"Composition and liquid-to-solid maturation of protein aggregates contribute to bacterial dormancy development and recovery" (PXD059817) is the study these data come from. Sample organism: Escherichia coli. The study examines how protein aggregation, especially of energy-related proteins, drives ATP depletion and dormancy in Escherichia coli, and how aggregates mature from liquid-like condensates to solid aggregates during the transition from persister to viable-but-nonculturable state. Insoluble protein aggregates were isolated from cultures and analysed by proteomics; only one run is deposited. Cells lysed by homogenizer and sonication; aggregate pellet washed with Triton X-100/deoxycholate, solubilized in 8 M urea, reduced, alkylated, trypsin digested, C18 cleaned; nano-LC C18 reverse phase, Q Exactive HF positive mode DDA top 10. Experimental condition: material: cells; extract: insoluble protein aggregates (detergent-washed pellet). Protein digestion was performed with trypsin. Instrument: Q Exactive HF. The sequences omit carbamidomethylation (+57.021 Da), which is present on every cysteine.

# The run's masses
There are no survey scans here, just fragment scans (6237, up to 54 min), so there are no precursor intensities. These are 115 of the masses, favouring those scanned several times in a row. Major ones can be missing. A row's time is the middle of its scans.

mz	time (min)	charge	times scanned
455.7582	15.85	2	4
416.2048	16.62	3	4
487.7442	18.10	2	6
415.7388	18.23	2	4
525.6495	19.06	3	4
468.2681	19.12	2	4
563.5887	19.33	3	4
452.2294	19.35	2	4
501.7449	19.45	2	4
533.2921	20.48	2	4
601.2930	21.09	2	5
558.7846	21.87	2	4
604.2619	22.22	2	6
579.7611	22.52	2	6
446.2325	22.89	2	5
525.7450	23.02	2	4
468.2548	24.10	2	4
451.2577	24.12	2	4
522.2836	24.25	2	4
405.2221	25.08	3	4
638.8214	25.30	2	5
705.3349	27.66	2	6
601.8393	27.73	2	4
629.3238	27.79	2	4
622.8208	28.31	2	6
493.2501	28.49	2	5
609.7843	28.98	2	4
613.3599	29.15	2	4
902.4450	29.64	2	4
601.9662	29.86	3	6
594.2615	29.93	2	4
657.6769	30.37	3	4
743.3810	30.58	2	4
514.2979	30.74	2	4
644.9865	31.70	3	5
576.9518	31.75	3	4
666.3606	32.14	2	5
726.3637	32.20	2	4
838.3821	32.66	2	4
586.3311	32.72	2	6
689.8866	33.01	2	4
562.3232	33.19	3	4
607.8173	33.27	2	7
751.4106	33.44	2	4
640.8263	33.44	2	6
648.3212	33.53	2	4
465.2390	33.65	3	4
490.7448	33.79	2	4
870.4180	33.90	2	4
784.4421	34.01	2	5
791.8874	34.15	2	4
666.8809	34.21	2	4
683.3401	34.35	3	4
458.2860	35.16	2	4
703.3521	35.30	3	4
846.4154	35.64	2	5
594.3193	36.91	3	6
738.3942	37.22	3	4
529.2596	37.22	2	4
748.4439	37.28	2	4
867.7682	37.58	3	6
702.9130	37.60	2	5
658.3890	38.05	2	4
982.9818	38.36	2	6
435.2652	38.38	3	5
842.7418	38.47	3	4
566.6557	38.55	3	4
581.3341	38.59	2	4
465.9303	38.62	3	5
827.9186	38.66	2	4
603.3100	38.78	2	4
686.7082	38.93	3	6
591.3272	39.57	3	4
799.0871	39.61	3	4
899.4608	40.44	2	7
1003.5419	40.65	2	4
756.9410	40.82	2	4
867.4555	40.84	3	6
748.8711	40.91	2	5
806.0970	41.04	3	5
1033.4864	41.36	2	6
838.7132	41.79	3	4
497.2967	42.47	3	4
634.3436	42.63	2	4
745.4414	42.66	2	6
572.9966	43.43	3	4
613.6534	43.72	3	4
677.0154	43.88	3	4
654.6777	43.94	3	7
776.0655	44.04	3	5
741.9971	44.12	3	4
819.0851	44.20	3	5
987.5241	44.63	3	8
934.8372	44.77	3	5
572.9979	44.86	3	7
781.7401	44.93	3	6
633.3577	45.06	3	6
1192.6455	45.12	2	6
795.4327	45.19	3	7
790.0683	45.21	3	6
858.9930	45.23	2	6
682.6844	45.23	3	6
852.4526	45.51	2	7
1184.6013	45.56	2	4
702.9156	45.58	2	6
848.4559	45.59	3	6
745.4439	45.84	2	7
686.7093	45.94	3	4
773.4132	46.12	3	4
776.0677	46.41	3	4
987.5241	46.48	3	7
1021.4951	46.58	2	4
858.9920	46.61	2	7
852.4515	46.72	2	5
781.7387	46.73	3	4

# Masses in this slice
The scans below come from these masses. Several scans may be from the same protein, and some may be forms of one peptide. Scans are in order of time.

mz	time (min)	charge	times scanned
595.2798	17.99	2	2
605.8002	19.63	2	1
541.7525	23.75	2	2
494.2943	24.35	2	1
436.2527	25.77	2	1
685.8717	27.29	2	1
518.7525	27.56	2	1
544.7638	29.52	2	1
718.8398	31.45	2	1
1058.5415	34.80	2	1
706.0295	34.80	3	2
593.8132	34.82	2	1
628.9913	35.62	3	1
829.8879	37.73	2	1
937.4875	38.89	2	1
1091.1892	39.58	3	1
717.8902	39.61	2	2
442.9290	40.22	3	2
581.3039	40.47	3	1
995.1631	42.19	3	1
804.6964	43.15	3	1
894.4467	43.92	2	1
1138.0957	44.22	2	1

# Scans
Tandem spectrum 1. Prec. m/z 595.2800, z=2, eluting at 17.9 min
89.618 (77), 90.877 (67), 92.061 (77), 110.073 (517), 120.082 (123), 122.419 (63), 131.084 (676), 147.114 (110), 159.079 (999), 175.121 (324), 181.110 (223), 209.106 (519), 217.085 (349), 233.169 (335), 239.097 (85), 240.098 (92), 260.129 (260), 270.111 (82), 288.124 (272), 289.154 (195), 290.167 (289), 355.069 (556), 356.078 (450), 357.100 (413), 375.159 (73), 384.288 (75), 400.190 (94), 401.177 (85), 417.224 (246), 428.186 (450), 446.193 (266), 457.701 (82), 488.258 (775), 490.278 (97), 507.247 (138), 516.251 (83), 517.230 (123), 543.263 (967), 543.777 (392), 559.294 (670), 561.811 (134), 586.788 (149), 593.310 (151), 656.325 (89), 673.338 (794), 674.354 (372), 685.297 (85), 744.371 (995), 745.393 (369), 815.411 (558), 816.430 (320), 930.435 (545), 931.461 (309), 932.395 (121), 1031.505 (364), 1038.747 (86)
Fragment annotation: b(2) = 159.079, y(7) = 744.371, y(11)-NH3++ = 543.263, y(6) = 673.338, y(4) = 488.258, a(2) = 131.084, y(5) = 559.294, y(8) = 815.411, y(9) = 930.435, b(5)-H2O = 428.186, y(10) = 1031.505, int(TD) = 217.085, y(1) = 175.121, int(ATD) = 288.124, b(5) = 446.193, b(3) = 260.129, y(3) = 417.224, y(10)-H2O++ = 507.247, b(6) = 517.230, y(3)-NH3 = 400.190, y(6)-NH3 = 656.325, b(8)-NH3 = 685.297, y(10)++ = 516.251, int(ATD-H2O) = 270.111, b(4) = 375.159
Match: SATDAANAAQNR
Assignment confidence: 0.99
Protein: Outer membrane protein assembly factor BamC (bamC, P0A903)

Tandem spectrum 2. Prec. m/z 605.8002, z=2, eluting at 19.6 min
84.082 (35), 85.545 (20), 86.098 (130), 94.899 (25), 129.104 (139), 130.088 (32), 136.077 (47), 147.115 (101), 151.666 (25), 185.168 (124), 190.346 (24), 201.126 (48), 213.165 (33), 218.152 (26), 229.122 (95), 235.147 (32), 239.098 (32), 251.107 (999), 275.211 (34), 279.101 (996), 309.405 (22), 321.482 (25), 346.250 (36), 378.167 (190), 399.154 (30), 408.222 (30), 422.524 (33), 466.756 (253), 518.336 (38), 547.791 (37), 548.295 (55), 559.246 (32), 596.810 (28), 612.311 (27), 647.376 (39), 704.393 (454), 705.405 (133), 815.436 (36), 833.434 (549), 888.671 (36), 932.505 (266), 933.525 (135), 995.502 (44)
Fragment annotation: a(2) = 251.107, b(2) = 279.101, y(8) = 833.434, y(7) = 704.393, y(9) = 932.505, y(9)++ = 466.756, b(3) = 378.167, y(1)-H2O = 129.104, y(1) = 147.115, int(VE) = 229.122, y(10)++ = 548.295, int(VE-CO) = 201.126, immonium Y = 136.077, y(6) = 647.376, y(5) = 518.336, y(3) = 346.250, y(8)-H2O = 815.436, immonium K-NH3 = 84.082, y(2) = 275.211, y(1)-NH3 = 130.088, y(8)-H2O++ = 408.222, precursor-H2O++ = 596.810
Match: DYVEGETAAKK
Assignment confidence: 0.99
Protein: Bifunctional aldehyde-alcohol dehydrogenase AdhE (adhE, P0A9Q8)

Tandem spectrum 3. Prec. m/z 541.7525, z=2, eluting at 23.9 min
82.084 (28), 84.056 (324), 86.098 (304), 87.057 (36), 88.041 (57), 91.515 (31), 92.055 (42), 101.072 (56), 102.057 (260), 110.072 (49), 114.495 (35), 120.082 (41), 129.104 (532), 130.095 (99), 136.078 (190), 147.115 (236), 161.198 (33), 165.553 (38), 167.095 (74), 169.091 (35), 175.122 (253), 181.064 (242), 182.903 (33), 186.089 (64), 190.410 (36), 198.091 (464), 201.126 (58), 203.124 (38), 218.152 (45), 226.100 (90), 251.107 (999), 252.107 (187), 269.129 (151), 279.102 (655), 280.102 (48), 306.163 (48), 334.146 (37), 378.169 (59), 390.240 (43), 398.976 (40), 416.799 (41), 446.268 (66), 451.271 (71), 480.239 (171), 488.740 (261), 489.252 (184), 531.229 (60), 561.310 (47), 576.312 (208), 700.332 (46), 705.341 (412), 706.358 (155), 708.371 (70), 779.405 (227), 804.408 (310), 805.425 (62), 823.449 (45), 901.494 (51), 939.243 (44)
Compared with scan 2, the neutral mass is about 128.10 Da lighter. Shared peaks include scan 2's b(2), b(3) and y(1). Shifted by that mass: that scan's y(3) to 218.152 (y(2) here), y(5) to 390.240 (y(4) here), y(8) to 705.341 (y(7) here), y(9) to 804.408 (y(8) here).
Fragment annotation: a(2) = 251.107, b(2) = 279.102, y(1)-H2O = 129.104, y(7) = 705.341, y(8) = 804.408, immonium E = 102.057, y(1) = 147.115, y(6) = 576.312, immonium Y = 136.078, b(3) = 378.169, y(2)-NH3 = 201.126, a(1) = 88.041, y(2) = 218.152, y(4) = 390.240
Match: DYVEGETAAK
Assignment confidence: 0.99
Protein: Bifunctional aldehyde-alcohol dehydrogenase AdhE (adhE, P0A9Q8)

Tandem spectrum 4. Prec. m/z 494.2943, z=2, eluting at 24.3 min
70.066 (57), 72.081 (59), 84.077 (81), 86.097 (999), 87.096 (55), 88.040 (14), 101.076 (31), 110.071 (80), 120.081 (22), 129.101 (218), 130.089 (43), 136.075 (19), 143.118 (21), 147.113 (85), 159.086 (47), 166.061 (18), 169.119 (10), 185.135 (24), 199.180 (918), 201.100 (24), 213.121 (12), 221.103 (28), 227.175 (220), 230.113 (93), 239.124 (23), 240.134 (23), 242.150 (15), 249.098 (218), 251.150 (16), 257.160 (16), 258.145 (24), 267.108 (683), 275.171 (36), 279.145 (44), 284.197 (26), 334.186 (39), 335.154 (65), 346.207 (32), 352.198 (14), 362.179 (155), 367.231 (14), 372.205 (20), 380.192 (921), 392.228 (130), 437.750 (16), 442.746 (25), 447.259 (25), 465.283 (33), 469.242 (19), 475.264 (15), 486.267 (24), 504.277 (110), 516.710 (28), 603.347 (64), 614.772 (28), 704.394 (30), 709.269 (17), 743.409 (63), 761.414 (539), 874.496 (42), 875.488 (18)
Fragment annotation: immonium L/I = 86.097, a(2) = 199.180, y(8) = 761.414, b(2) = 227.175, y(1)-H2O = 129.101, y(5) = 504.277, int(GTA) = 230.113, y(1) = 147.113, y(6) = 603.347, y(8)-H2O = 743.409, immonium V = 72.081, y(9) = 874.496, y(2) = 275.171, y(3) = 346.207, y(7) = 704.394, b(3) = 284.197, y(4) = 447.259, y(5)-H2O = 486.267, y(2)-NH3 = 258.145, y(8)-H2O++ = 372.205, y(2)-H2O = 257.160, y(9)++ = 437.750, b(4)-H2O = 367.231
Match: LIGTVGTAQK
Assignment confidence: 0.99
Protein: Quinone oxidoreductase 1 (qorA, P28304)

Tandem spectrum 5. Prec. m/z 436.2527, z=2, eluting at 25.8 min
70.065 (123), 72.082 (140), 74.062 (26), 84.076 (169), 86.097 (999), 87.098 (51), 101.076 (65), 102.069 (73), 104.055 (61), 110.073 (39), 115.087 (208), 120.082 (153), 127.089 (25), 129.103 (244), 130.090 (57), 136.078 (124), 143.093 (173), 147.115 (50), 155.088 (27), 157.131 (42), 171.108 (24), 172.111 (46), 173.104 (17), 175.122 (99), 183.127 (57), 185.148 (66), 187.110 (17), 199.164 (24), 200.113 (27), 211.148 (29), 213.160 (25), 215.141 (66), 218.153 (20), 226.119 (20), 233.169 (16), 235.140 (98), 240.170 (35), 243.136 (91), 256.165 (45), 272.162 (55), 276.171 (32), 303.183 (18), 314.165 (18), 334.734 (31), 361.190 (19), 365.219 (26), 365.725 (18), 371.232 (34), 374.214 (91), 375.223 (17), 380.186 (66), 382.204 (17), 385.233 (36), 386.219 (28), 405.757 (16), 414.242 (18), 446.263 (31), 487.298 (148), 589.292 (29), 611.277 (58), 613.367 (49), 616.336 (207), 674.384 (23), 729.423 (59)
Fragment annotation: immonium L/I = 86.097, a(2) = 115.087, y(5) = 616.336, y(4) = 487.298, y(1) = 175.122, y(3) = 374.214, y(6) = 729.423, b(3) = 256.165, y(6)++ = 365.219, y(2) = 303.183
Match: AAIELAQR
Assignment confidence: 0.99
Protein: Dual-action ribosomal maturation protein DarP (darP, P0A8X1)

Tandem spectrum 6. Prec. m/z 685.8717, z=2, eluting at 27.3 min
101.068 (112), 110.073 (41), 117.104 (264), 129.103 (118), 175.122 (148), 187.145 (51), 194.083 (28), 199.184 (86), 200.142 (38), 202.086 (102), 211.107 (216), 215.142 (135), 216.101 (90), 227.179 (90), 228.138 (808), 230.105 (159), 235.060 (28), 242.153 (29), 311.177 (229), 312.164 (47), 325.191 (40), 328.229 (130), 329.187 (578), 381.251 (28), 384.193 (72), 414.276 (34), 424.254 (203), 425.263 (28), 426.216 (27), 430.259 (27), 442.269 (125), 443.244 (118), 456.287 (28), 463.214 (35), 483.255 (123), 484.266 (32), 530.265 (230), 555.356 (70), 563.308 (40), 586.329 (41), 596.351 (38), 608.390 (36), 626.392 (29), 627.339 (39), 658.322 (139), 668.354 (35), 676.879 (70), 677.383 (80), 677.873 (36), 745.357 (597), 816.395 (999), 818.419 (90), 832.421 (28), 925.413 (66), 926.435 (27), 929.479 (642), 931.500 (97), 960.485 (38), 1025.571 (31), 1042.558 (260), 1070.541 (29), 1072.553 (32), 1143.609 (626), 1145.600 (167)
Fragment annotation: y(8) = 816.395, b(2) = 228.138, y(9) = 929.479, y(11) = 1143.609, y(7) = 745.357, b(3) = 329.187, b(10) = 1042.558, y(5) = 530.265, b(3)-H2O = 311.177, b(2)-NH3 = 211.107, b(4)-H2O = 424.254, y(1) = 175.122, y(6) = 658.322, int(TL) = 215.142, b(4) = 442.269, y(4) = 443.244, int(LL) = 227.179, int(SQ) = 216.101, int(LL-CO) = 199.184, precursor-H2O++ 13C = 677.383, b(5) = 555.356, precursor-H2O++ = 676.879, int(TL-CO) = 187.145, y(3)-NH3 = 312.164, y(11)-H2O++ = 563.308, y(12)-H2O++ = 627.339, a(2) = 200.142, b(6)-H2O = 608.390, a(4) = 414.276, b(6) = 626.392, int(QTLL) = 456.287, y(4)-NH3 = 426.216
Match: VQTLLASQSNPGR
Assignment confidence: 0.99
Protein: L-2-hydroxyglutarate dehydrogenase (lhgD, P37339)

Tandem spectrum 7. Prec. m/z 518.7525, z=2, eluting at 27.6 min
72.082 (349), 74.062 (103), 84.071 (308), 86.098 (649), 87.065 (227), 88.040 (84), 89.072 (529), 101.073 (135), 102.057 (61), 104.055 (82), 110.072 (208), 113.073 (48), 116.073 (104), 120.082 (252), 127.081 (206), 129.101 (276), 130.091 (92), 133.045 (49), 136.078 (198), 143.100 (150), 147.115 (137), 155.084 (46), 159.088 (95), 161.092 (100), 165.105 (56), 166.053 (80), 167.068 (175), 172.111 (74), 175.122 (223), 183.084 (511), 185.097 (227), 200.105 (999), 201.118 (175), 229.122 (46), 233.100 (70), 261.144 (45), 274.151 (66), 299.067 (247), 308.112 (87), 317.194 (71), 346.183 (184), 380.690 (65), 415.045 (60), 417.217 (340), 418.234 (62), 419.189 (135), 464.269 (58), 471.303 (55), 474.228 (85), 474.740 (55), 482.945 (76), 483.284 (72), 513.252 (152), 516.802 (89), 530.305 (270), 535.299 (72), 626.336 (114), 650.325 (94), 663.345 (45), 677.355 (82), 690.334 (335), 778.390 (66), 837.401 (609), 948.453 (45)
Fragment annotation: b(2) = 200.105, immonium L/I = 86.098, y(7) = 837.401, y(4) = 417.217, y(6) = 690.334, y(5) = 530.305, immonium F = 120.082, y(1) = 175.122, y(3) = 346.183, a(2) = 172.111
Match: AQFCLAGNR
Assignment confidence: 0.99
Protein: L-2-hydroxyglutarate dehydrogenase (lhgD, P37339)

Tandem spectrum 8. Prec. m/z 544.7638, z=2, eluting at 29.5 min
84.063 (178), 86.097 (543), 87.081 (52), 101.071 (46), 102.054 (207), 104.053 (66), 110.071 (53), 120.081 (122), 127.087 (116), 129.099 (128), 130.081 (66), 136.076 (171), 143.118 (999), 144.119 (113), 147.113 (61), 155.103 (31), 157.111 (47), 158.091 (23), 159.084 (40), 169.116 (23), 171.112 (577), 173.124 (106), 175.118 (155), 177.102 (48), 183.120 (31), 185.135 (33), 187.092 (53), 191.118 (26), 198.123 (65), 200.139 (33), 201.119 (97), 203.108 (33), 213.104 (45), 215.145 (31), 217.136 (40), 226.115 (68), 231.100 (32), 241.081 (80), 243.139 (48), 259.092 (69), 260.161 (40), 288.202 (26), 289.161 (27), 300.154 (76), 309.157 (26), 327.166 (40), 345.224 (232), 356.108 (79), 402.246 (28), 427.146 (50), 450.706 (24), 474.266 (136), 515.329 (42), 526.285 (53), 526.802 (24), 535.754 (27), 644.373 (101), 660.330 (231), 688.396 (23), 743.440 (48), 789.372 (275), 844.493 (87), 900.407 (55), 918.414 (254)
Fragment annotation: a(2) = 143.118, b(2) = 171.112, immonium L/I = 86.097, y(7) = 789.372, y(8) = 918.414, y(3) = 345.224, y(6) = 660.330, immonium E = 102.054, y(1) = 175.118, y(4) = 474.266, a(2) 13C = 144.119, int(EE-H2O) = 241.081, b(3) = 300.154, int(EE) = 259.092, y(8)-H2O = 900.407, precursor-H2O++ = 535.754, y(2) = 288.202, y(8)-H2O++ = 450.706, y(1)-NH3 = 158.091
Match: GLEEDAEGLR
Assignment confidence: 0.99
Protein: Aspartate aminotransferase (aspC, P00509)

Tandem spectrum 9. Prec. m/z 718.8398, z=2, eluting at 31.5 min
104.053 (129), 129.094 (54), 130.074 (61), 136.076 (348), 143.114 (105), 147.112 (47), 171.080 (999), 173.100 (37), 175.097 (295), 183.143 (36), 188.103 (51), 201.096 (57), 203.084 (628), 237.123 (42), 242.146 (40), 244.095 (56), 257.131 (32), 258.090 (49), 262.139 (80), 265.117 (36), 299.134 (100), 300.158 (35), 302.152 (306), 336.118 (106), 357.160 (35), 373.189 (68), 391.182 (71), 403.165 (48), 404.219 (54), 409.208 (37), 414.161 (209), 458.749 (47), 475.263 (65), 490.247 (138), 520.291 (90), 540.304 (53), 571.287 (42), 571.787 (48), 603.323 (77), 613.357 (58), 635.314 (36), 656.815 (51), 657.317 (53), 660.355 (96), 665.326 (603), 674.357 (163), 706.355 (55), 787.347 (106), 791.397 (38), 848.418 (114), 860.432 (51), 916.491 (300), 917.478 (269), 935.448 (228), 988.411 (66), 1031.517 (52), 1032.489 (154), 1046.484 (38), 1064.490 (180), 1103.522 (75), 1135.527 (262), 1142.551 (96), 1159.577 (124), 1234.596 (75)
Fragment annotation: b(2) = 203.084, b(3) = 302.152, y(11) = 1135.527, y(9) = 935.448, y(10) = 1064.490, y(4) = 490.247, immonium M = 104.053, y(8) = 848.418, y(6) = 660.355, y(2) = 262.139, y(12) = 1234.596, y(3) = 391.182, b(4) = 373.189, y(1) = 147.112, y(7) = 791.397
Match: MAVAESGMGIVEDK
Assignment confidence: 0.99
Protein: Bifunctional aldehyde-alcohol dehydrogenase AdhE (adhE, P0A9Q8)
Probable second peptide in the scan: DGYADGWAQAGTAR, 2+, precursor 719.82. Ions: b(3) = 336.118, y(5) = 475.263, y(6) = 603.323, y(7) = 674.357, y(8) = 860.432, y(10) = 1032.489, y(11) = 1103.522

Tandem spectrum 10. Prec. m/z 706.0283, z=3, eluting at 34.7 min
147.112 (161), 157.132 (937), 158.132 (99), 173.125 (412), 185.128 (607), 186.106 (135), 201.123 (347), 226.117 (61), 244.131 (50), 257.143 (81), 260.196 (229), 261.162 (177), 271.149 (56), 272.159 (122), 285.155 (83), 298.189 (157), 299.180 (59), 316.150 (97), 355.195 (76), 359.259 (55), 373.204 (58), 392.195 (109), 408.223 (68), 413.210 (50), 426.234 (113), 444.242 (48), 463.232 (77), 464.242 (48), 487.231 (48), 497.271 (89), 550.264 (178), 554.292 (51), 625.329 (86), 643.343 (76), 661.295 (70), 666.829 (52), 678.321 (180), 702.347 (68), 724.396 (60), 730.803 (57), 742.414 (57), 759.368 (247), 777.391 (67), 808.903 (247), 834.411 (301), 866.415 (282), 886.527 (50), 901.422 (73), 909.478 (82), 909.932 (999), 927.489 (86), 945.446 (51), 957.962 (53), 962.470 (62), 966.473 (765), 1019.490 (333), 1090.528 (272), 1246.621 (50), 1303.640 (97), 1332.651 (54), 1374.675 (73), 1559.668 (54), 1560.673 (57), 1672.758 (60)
Fragment annotation: int(LA-CO) = 157.132, int(LA) = 185.128, a(2) = 173.125, b(2) = 201.123, y(10) = 1019.490, y(8) = 834.411, y(11) = 1090.528, y(6) = 678.321, y(5) = 550.264, y(1) = 147.112, b(3) = 272.159, b(5)-H2O = 426.234, y(3) = 392.195, y(14) = 1303.640, b(6)-H2O = 497.271, b(8)-H2O = 625.329, b(12) = 927.489, int(QGV) = 285.155, b(12)-H2O = 909.478, y(4) = 463.232, b(4)-H2O = 355.195, b(8) = 643.343, y(15) = 1374.675, y(6)-NH3 = 661.295, y(7) = 777.391, y(9) = 962.470, b(9)-H2O = 724.396, b(4) = 373.204, b(9) = 742.414, y(9)-NH3 = 945.446, b(7)-H2O = 554.292, y(2)-NH3 = 244.131, y(13) = 1246.621, int(QGVQ) = 413.210, b(5) = 444.242
Match: SLATAAGAVAGGVAGQGVQSAMNK
Assignment confidence: 0.99
Protein: Outer membrane lipoprotein SlyB (slyB, P0A906)

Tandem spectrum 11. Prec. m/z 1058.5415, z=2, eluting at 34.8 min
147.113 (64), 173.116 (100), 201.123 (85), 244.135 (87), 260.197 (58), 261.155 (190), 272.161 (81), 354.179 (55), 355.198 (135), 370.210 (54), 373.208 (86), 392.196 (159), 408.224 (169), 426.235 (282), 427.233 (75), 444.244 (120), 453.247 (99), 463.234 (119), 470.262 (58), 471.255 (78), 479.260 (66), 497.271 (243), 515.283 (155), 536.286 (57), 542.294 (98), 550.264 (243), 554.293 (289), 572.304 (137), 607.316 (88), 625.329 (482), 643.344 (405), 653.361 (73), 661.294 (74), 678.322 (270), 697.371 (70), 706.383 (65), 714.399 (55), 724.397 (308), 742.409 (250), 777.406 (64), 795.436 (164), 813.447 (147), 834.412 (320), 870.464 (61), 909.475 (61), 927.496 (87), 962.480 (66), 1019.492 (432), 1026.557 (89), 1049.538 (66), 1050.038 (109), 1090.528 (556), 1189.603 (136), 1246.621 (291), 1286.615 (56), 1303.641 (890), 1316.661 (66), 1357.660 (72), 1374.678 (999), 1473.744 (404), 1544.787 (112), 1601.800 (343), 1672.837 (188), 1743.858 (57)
Same neutral mass as scan 10, at another charge and at about the same time. Shared peaks include that scan's y(6), y(8), y(9), y(10), y(11), y(13), y(14) and y(15).
Fragment annotation: y(15) = 1374.678, y(14) = 1303.641, y(11) = 1090.528, b(8)-H2O = 625.329, y(10) = 1019.492, b(8) = 643.344, y(16) = 1473.744, y(18) = 1601.800, y(8) = 834.412, b(9)-H2O = 724.397, y(13) = 1246.621, b(7)-H2O = 554.293, b(5)-H2O = 426.235, y(6) = 678.322, b(9) = 742.409, y(5) = 550.264, b(6)-H2O = 497.271, y(2) = 261.155, y(19) = 1672.837, b(10)-H2O = 795.436, y(3) = 392.196, b(6) = 515.283, b(10) = 813.447, b(7) = 572.304, y(12) = 1189.603, b(4)-H2O = 355.198, b(5) = 444.244, y(4) = 463.234, y(17) = 1544.787, precursor-NH3++ = 1050.038, b(13) = 1026.557, b(12) = 927.496, b(4) = 373.208, b(2) = 201.123, b(3) = 272.161, y(6)-NH3 = 661.294, y(15)-NH3 = 1357.660, y(9) = 962.480, precursor-H2O++ = 1049.538, y(1) = 147.113, b(12)-H2O = 909.475, b(11) = 870.464, y(14)-NH3 = 1286.615
Match: SLATAAGAVAGGVAGQGVQSAMNK
Assignment confidence: 0.99
Protein: Outer membrane lipoprotein SlyB (slyB, P0A906)

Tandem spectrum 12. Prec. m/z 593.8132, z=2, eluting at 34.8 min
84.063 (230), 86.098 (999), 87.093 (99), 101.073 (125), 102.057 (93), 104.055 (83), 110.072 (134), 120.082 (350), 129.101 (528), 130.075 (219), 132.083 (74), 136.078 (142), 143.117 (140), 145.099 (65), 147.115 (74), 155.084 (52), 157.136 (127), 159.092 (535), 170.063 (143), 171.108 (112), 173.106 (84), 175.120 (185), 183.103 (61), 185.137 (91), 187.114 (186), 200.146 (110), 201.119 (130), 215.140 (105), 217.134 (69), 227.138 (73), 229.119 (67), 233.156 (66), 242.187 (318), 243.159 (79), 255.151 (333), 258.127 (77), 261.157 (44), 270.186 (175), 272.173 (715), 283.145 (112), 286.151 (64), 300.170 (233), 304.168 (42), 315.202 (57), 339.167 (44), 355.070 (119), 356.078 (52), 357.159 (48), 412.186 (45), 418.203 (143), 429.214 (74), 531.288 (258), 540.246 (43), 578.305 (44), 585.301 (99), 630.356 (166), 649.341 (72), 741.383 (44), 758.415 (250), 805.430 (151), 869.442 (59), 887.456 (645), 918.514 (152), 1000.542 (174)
Fragment annotation: immonium L/I = 86.098, a(2) = 272.173, y(7) = 887.456, immonium W = 159.092, y(4) = 531.288, y(6) = 758.415, b(2) = 300.170, y(1) = 175.120, y(8) = 1000.542, y(5) = 630.356, y(3) = 418.203, precursor-NH3++ = 585.301, b(3) = 429.214, y(2)-H2O = 286.151, y(7)-H2O = 869.442, y(6)-NH3 = 741.383, b(4)-NH3 = 540.246
Match: WLEQVLNER
Assignment confidence: 0.99
Protein: Probable ATP-binding protein YbiT (ybiT, P0A9U5)

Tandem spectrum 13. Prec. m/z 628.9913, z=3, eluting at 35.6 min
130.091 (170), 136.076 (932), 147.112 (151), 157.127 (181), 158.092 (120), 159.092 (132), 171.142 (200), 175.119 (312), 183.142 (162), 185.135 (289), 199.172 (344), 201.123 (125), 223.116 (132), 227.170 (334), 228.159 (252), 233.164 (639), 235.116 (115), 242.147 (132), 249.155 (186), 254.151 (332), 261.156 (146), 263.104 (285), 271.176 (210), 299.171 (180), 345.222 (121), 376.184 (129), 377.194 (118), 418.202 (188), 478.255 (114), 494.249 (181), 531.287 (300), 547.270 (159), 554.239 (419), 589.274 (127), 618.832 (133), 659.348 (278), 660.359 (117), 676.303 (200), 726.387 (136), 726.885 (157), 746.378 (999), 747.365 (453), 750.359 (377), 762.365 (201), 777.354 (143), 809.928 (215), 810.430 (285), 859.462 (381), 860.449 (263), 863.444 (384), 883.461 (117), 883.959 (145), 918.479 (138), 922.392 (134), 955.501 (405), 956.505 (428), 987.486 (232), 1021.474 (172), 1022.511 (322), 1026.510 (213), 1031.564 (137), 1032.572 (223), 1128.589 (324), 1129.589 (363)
Fragment annotation: y(6) = 746.378, immonium Y = 136.076, b(5) = 554.239, b(8) = 863.444, y(7) = 859.462, b(7) = 750.359, int(GVP) = 254.151, y(1) = 175.119, y(4) = 531.287, y(5) = 659.348, b(9) = 1026.510, y(3) = 418.202, y(1)-NH3 = 158.092
Match: EMHGVPVIYLSQLNER
Assignment confidence: 0.98
Protein: UDP-N-acetylmuramoyl-L-alanyl-D-glutamate--2,6-diaminopimelate ligase (murE, Q8X9Z2)

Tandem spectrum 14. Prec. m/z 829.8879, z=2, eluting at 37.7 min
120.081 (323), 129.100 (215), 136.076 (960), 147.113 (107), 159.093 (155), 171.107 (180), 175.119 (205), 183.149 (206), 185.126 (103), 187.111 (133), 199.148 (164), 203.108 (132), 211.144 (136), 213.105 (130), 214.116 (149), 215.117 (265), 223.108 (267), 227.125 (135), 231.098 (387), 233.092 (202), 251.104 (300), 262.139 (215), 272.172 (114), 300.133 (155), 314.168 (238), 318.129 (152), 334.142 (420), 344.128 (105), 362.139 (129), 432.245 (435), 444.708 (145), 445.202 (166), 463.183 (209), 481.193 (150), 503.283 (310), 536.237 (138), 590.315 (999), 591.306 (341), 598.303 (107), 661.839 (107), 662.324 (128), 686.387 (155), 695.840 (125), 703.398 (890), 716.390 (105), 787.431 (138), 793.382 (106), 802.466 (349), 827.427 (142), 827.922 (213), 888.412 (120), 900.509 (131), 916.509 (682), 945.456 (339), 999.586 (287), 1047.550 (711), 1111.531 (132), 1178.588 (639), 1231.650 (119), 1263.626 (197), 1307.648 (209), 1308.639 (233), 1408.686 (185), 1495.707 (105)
Fragment annotation: y(6) = 590.315, immonium Y = 136.076, y(7) = 703.398, y(10) = 1047.550, y(9) = 916.509, y(11) = 1178.588, y(4) = 432.245, b(3)-H2O = 334.142, int(TE) = 231.098, y(8) = 802.466, y(5) = 503.283, b(2) = 251.104, a(2) = 223.108, y(2) = 262.139, b(4)-H2O = 463.183, b(2)-H2O = 233.092, y(13) = 1408.686, int(STE) = 318.129, b(4) = 481.193, int(TEM) = 362.139, y(13)-H2O++ = 695.840, y(1) = 147.113, y(14) = 1495.707, int(TEM-H2O) = 344.128
Match: YSTEMMNVISAGLDK
Assignment confidence: 0.99
Protein: Outer membrane protein assembly factor BamC (bamC, P0A903)

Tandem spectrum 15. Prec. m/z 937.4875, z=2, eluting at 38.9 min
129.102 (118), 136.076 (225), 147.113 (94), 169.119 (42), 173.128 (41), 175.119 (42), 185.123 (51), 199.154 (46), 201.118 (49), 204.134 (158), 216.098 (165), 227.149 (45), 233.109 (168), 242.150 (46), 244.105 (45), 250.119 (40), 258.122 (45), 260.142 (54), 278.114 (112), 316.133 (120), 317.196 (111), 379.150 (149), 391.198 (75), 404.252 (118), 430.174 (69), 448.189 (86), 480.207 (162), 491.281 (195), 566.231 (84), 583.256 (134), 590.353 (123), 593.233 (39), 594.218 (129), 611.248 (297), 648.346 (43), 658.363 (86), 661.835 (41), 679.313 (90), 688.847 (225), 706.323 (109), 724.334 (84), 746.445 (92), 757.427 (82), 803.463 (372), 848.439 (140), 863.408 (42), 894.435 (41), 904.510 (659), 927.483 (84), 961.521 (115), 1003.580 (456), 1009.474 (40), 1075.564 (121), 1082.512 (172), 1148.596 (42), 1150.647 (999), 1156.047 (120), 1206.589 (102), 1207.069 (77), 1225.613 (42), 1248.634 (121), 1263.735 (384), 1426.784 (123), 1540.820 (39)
Fragment annotation: y(12) = 1150.647, y(10) = 904.510, y(11) = 1003.580, y(13) = 1263.735, y(9) = 803.463, b(5) = 611.248, immonium Y = 136.076, y(5) = 491.281, int(TN) = 216.098, int(TTNY) = 480.207, y(2) = 204.134, a(5) = 583.256, b(5)-NH3 = 594.218, y(6) = 590.353, y(14) = 1426.784, b(3)-H2O = 316.133, y(4) = 404.252, y(1)-H2O = 129.102, int(NY) = 278.114, b(6)-H2O = 706.323, y(1) = 147.113, y(8) = 746.445, b(4) = 448.189, b(6) = 724.334, int(NYI) = 391.198, b(4)-H2O = 430.174, int(NY-CO) = 250.119, y(15) = 1540.820, b(5)-H2O = 593.233
Match: MTTNYIFVTGGVVSSLGK
Assignment confidence: 0.99
Protein: CTP synthase (pyrG, P0A7E7)

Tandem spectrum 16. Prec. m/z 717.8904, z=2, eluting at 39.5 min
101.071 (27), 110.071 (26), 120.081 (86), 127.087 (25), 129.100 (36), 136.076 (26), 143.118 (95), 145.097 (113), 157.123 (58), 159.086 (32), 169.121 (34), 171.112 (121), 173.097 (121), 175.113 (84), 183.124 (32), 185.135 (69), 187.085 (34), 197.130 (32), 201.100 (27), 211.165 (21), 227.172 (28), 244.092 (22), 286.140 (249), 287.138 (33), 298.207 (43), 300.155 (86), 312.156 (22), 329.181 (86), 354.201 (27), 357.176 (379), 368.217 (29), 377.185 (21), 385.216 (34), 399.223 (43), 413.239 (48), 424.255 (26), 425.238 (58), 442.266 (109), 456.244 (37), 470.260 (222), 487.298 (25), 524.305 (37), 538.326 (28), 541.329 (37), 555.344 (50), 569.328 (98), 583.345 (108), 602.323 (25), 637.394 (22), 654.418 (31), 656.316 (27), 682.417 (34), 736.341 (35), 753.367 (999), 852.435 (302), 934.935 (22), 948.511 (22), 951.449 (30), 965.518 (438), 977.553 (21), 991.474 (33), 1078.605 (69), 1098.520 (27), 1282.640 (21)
Fragment annotation: y(7) = 753.367, y(9) = 965.518, b(4) = 357.176, y(8) = 852.435, b(3) = 286.140, b(5) = 470.260, b(2) = 171.112, a(5) = 442.266, b(6) = 583.345, a(2) = 143.118, immonium F = 120.081, int(LDA) = 300.155, a(4) = 329.181, y(10) = 1078.605, int(LDAI) = 413.239, y(7)-NH3 = 736.341, b(7) = 682.417, int(VP) = 197.130, a(7) = 654.418, y(6) = 656.316, immonium Y = 136.076, y(7)++ = 377.185
Match: GLDAILVPGGFGYR
Assignment confidence: 0.99
Protein: CTP synthase (pyrG, P0A7E7)

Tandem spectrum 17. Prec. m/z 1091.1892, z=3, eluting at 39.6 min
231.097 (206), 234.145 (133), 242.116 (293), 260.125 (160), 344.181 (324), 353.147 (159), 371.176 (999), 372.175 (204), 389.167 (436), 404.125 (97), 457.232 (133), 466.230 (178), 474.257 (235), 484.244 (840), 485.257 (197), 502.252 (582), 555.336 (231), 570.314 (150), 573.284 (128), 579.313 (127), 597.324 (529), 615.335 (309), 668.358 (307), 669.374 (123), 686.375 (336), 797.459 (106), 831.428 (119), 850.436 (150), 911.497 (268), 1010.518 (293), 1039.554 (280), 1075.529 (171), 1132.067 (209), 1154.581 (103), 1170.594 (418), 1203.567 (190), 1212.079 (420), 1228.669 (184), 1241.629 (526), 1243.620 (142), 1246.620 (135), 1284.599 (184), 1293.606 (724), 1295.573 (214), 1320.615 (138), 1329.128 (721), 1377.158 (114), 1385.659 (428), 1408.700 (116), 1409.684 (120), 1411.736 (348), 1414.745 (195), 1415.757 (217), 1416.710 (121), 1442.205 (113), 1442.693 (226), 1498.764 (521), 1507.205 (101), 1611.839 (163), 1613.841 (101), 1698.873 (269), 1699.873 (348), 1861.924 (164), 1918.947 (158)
Fragment annotation: b(5)-H2O = 484.244, y(23)++ = 1293.606, y(24)++ = 1329.128, b(5) = 502.252, b(6)-H2O = 597.324, y(11) = 1241.629, y(14) = 1498.764, b(4) = 389.167, y(25)++ = 1385.659, y(22)++ = 1212.079, y(10) = 1170.594, y(13) = 1411.736, y(16) 13C = 1699.873, b(7) = 686.375, int(TEL) = 344.181, b(6) = 615.335, b(7)-H2O = 668.358, b(3)-H2O = 242.116, y(19)++ = 1010.518, y(9) = 1039.554, y(16) = 1698.873, y(8) = 911.497, a(5) = 474.257, y(21)++ = 1132.067, int(TE) = 231.097, y(22)-NH3++ = 1203.567, y(23)-H2O++ = 1284.599, y(17) = 1861.924, y(15) = 1611.839, b(3) = 260.125, y(18) = 1918.947, y(24)-NH3++ = 1320.615, y(2) = 234.145, b(8)-H2O = 831.428, y(25)-NH3++ = 1377.158, y(26)++ = 1442.205, y(7) = 797.459, int(CNE) = 404.125
Match: SATELLAYCNETGYSLSGLAMQNELALHSK
Assignment confidence: 0.99
Protein: L-serine dehydratase 1 (sdaA, P16095)

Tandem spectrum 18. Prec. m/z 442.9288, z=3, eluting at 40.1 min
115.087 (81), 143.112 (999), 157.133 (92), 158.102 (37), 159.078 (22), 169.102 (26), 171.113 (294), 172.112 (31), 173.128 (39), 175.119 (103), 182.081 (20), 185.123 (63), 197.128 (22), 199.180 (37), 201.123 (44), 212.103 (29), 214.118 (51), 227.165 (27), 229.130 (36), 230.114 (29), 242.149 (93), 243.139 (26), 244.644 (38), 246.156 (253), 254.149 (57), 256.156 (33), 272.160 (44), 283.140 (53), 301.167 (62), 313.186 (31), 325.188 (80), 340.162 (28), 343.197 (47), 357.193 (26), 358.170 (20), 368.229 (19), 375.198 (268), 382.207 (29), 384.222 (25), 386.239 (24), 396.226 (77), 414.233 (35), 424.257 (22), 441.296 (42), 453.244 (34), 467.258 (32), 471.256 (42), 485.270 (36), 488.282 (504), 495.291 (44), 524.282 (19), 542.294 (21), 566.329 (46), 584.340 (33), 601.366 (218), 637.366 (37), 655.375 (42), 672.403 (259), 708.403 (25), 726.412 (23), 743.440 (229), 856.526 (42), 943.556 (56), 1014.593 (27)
Fragment annotation: y(4) = 488.282, b(2) = 171.113, y(3) = 375.198, y(6) = 672.403, y(2) = 246.156, y(7) = 743.440, y(5) = 601.366, y(1) = 175.119, b(3) = 242.149, int(ASL-H2O) = 254.149, y(9) = 943.556, int(AAA) = 214.118, int(AASL) = 343.197, b(7)-H2O = 566.329, int(SL) = 201.123, int(ASL) = 272.160, y(8) = 856.526, b(6) = 471.256, b(8) = 655.375, int(SL-CO) = 173.128, y(4)++ = 244.644, b(8)-H2O = 637.366, y(2)-NH3 = 229.130, b(6)-H2O = 453.244, b(7) = 584.340, b(4) = 313.186, int(AAS-H2O) = 212.103, int(AAS) = 230.114, y(10) = 1014.593, b(5) = 384.222, b(9)-H2O = 708.403, b(9) = 726.412, y(3)-NH3 = 358.170
Match: GIAAASLAAILEAR
Assignment confidence: 0.99
Protein: CTP synthase (pyrG, P0A7E7)

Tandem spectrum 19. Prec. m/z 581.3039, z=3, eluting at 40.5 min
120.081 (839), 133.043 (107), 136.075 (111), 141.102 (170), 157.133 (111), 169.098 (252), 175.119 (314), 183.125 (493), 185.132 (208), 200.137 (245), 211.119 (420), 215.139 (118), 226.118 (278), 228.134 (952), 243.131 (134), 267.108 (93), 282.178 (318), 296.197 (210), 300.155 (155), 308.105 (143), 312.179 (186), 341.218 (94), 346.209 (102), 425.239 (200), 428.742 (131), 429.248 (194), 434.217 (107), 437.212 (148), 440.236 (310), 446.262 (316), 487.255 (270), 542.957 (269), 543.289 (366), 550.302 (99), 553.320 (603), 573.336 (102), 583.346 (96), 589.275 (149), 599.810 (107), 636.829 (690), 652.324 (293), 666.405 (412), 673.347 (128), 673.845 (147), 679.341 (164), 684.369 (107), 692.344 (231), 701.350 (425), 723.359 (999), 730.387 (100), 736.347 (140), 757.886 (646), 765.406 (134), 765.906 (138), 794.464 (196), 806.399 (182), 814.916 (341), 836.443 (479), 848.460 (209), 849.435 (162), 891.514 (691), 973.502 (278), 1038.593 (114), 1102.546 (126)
Fragment annotation: y(6) = 723.359, b(2) = 228.134, immonium F = 120.081, y(11)++ = 636.829, y(13)++ = 757.886, y(7) = 836.443, y(12)++ = 701.350, y(14)++ = 814.916, y(1) = 175.119, y(5) = 652.324, y(8) = 973.502, y(8)++ = 487.255, a(2) = 200.137, y(12)-H2O++ = 692.344, y(14)-NH3++ = 806.399, int(LEG) = 300.155, int(GLEH) = 437.212, y(9) = 1102.546, y(10)-NH3++ = 599.810, y(3) = 434.217, b(3) = 341.218, int(EH) = 267.108
Match: LNLEGLEHIAAFMQR
Assignment confidence: 0.99
Protein: Glutathione S-transferase GstA (gstA, P0A9D3)
Probable second peptide in the scan: LPALFCFPQILQHR, 3+, precursor 580.65. Ions: y(2) = 312.179, y(3) = 440.236, y(4) = 553.320, y(5) = 666.405, y(6) = 794.464, b(7) = 849.435, y(7) = 891.514

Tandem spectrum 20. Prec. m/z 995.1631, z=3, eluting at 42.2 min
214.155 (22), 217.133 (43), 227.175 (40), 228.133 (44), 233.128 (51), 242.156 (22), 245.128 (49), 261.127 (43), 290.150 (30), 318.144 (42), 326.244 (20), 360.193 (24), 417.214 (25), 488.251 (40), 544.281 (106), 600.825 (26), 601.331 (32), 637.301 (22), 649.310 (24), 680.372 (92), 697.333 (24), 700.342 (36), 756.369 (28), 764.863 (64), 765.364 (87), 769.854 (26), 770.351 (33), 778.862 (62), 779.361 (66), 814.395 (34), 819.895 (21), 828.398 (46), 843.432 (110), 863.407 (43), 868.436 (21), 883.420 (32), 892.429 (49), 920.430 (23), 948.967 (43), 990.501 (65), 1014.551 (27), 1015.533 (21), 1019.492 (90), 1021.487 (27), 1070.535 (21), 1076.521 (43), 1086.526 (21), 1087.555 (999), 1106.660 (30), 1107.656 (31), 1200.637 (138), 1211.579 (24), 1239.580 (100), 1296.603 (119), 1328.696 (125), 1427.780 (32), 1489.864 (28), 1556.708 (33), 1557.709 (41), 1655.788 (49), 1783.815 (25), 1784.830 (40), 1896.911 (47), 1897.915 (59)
Fragment annotation: y(9) = 1087.555, y(10) = 1200.637, y(11) = 1328.696, b(13) = 1296.603, y(7) = 843.432, y(9)++ = 544.281, b(12) = 1239.580, y(6) = 680.372, b(10) = 1019.492, b(15)++ 13C = 779.361, y(8) = 990.501, b(15)++ = 778.862, b(18) 13C = 1897.915, b(16) = 1655.788, b(17)++ = 892.429, int(PF) = 245.128, b(18) = 1896.911, b(16)++ = 828.398, int(VQ) = 228.133, int(PF-CO) = 217.133, b(8) = 863.407, b(18)++ = 948.967, b(11) = 1076.521, int(YGP) = 318.144, b(15) 13C = 1557.709, b(5)-H2O = 488.251, b(17) 13C = 1784.830, b(7) = 700.342, b(15) = 1556.708, b(15)-H2O++ 13C = 770.351, b(17)-H2O++ = 883.420, int(PYVQL) = 601.331, y(12) = 1427.780, b(15)-H2O++ = 769.854, y(10)++ = 600.825, int(GPYV) = 417.214, b(17) = 1783.815, a(12) = 1211.579, b(14)++ = 697.333, int(PYV) = 360.193, b(9) = 920.430, y(9)-NH3 = 1070.535
Match: FGSTLGHYGVGYGPYVQLPFYGSFTLR
Assignment confidence: 0.99
Protein: Intermembrane phospholipid transport system lipoprotein MlaA (mlaA, P76506)

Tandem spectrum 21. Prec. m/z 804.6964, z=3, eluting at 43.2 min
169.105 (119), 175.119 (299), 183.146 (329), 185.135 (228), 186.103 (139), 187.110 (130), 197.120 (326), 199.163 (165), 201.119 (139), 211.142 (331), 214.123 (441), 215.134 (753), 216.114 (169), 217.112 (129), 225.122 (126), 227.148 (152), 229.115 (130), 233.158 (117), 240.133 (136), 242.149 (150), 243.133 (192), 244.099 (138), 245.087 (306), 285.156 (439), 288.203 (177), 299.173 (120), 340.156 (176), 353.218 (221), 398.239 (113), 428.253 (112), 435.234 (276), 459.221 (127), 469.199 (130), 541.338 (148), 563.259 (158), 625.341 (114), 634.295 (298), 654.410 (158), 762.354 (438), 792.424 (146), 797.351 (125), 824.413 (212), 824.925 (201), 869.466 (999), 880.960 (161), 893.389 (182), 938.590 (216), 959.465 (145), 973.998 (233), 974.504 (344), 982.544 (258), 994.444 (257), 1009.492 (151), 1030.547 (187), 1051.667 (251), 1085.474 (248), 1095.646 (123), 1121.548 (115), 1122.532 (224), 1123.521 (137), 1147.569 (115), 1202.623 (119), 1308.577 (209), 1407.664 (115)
Fragment annotation: y(6) = 762.354, y(1) = 175.119, y(5) = 634.295, y(8) = 994.444, y(17)++ = 1085.474, y(10) = 1308.577, b(2) = 243.133, y(7) = 893.389, y(4) = 563.259, b(2)-H2O = 225.122
Match: EIDEYFAHVWQTMQACIDR
Assignment confidence: 0.99
Protein: L-serine dehydratase 1 (sdaA, P16095)

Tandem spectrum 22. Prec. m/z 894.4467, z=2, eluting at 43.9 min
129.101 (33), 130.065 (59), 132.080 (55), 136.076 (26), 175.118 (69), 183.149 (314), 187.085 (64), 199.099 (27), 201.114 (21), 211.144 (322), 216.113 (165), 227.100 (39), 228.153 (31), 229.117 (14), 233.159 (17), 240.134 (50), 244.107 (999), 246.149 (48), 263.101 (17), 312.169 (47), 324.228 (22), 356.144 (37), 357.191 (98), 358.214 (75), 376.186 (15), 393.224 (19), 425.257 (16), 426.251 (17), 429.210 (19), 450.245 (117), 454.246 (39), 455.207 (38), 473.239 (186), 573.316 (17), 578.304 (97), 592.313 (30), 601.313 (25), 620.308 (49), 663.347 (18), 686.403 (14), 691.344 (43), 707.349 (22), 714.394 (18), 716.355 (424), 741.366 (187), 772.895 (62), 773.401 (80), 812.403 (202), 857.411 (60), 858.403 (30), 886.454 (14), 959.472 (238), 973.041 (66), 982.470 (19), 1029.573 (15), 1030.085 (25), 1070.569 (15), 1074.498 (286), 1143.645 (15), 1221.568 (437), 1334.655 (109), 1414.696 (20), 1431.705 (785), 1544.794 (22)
Fragment annotation: b(2) = 244.107, y(12) = 1431.705, y(10) = 1221.568, y(12)++ = 716.355, int(LP) = 211.144, int(LP-CO) = 183.149, y(9) = 1074.498, y(8) = 959.472, y(7) = 812.403, y(6) = 741.366, int(PLFD) = 473.239, a(2) = 216.113, y(4) = 450.245, y(11) = 1334.655, b(3) = 357.191, y(5) = 578.304, y(13)++ 13C = 773.401, int(PLF) = 358.214, y(1) = 175.118, y(13)++ = 772.895, int(PLFDF) = 620.308, int(PLFDFA) = 691.344, b(4) = 454.246, immonium Y = 136.076, y(12)-H2O++ = 707.349, y(13) = 1544.794, int(LPL) = 324.228, y(3) = 393.224, b(6) = 714.394, a(4) = 426.251, int(FD) = 263.101, int(LFD) = 376.186, a(6) = 686.403
Match: GWLPLFDFAYQGFAR
Assignment confidence: 0.99
Protein: Aspartate aminotransferase (aspC, P00509)

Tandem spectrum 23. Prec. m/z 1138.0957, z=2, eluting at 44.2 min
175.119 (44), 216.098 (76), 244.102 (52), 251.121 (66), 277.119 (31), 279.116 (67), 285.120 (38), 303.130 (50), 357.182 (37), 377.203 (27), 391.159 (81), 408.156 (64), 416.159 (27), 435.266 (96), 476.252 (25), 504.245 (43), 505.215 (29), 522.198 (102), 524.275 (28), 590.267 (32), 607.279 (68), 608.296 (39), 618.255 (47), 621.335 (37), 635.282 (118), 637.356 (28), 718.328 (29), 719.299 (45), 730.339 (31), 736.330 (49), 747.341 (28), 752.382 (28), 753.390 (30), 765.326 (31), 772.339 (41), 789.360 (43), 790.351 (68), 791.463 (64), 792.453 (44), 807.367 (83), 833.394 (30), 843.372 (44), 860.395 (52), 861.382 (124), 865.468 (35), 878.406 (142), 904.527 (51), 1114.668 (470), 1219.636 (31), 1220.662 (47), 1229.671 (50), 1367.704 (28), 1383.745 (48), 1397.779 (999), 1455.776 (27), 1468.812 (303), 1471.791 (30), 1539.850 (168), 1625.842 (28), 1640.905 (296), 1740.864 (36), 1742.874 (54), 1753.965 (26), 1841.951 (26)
Fragment annotation: y(13) = 1397.779, y(10) = 1114.668, y(14) = 1468.812, y(16) = 1640.905, y(15) = 1539.850, b(8) = 878.406, b(8)-NH3 = 861.382, b(5) = 635.282, b(4) = 522.198, y(3) = 435.266, b(7) = 807.367, int(FEN) = 391.159, b(7)-NH3 = 790.351, b(2) = 279.116, a(2) = 251.121, b(3) = 408.156, b(8)-H2O = 860.395, y(8) = 904.527, y(11) = 1229.671, b(6) = 736.330, b(5)-NH3 = 618.255, b(6)-NH3 = 719.299, y(1) = 175.119, int(FENI) = 504.245, b(7)-H2O = 789.360, y(5) = 621.335, int(FE) = 277.119, b(6)-H2O = 718.328, y(17) = 1753.965
Match: MFENITAAPADPILGLADLFR
Assignment confidence: 0.99
Protein: Aspartate aminotransferase (aspC, P00509)

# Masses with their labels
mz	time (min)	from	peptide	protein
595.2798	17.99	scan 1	SATDAANAAQNR	bamC
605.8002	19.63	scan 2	DYVEGETAAKK	adhE
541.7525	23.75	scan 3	DYVEGETAAK	adhE
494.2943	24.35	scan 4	LIGTVGTAQK	qorA
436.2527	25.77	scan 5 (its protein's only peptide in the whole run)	AAIELAQR	darP (rests on one peptide)
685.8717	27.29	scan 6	VQTLLASQSNPGR	lhgD
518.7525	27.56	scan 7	AQFCLAGNR	lhgD
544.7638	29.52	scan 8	GLEEDAEGLR	aspC
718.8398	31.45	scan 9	MAVAESGMGIVEDK	adhE
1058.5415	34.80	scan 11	SLATAAGAVAGGVAGQGVQSAMNK	slyB
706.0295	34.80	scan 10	SLATAAGAVAGGVAGQGVQSAMNK	slyB
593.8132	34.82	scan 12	WLEQVLNER	ybiT
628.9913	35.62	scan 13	EMHGVPVIYLSQLNER	murE
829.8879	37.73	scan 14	YSTEMMNVISAGLDK	bamC
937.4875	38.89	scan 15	MTTNYIFVTGGVVSSLGK	pyrG
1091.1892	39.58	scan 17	SATELLAYCNETGYSLSGLAMQNELALHSK	sdaA
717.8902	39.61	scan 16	GLDAILVPGGFGYR	pyrG
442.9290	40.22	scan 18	GIAAASLAAILEAR	pyrG
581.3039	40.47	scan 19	LNLEGLEHIAAFMQR	gstA
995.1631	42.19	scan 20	FGSTLGHYGVGYGPYVQLPFYGSFTLR	mlaA
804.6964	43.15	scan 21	EIDEYFAHVWQTMQACIDR	sdaA
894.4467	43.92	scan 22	GWLPLFDFAYQGFAR	aspC
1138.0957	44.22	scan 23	MFENITAAPADPILGLADLFR	aspC

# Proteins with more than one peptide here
- Scans 1 and 14: 2 peptides of Outer membrane protein assembly factor BamC (bamC, P0A903). These scans cover residues 197-223 of its 344 residues.
- Scans 2, 3 and 9: 3 peptides of Bifunctional aldehyde-alcohol dehydrogenase AdhE (adhE, P0A9Q8). These scans cover residues 52-65 and 866-876 of its 891 residues.
- Scans 6 and 7: 2 peptides of L-2-hydroxyglutarate dehydrogenase (lhgD, P37339). These scans cover residues 63-71 and 393-405 of its 422 residues.
- Scans 8, 22 and 23: 3 peptides of Aspartate aminotransferase (aspC, P00509). These scans cover residues 1-21 and 205-229 of its 396 residues.
- Scans 15, 16 and 18: 3 peptides of CTP synthase (pyrG, P0A7E7). These scans cover residues 1-32 and 343-356 of its 545 residues.
- Scans 17 and 21: 2 peptides of L-serine dehydratase 1 (sdaA, P16095). These scans cover residues 173-202 and 204-222 of its 454 residues.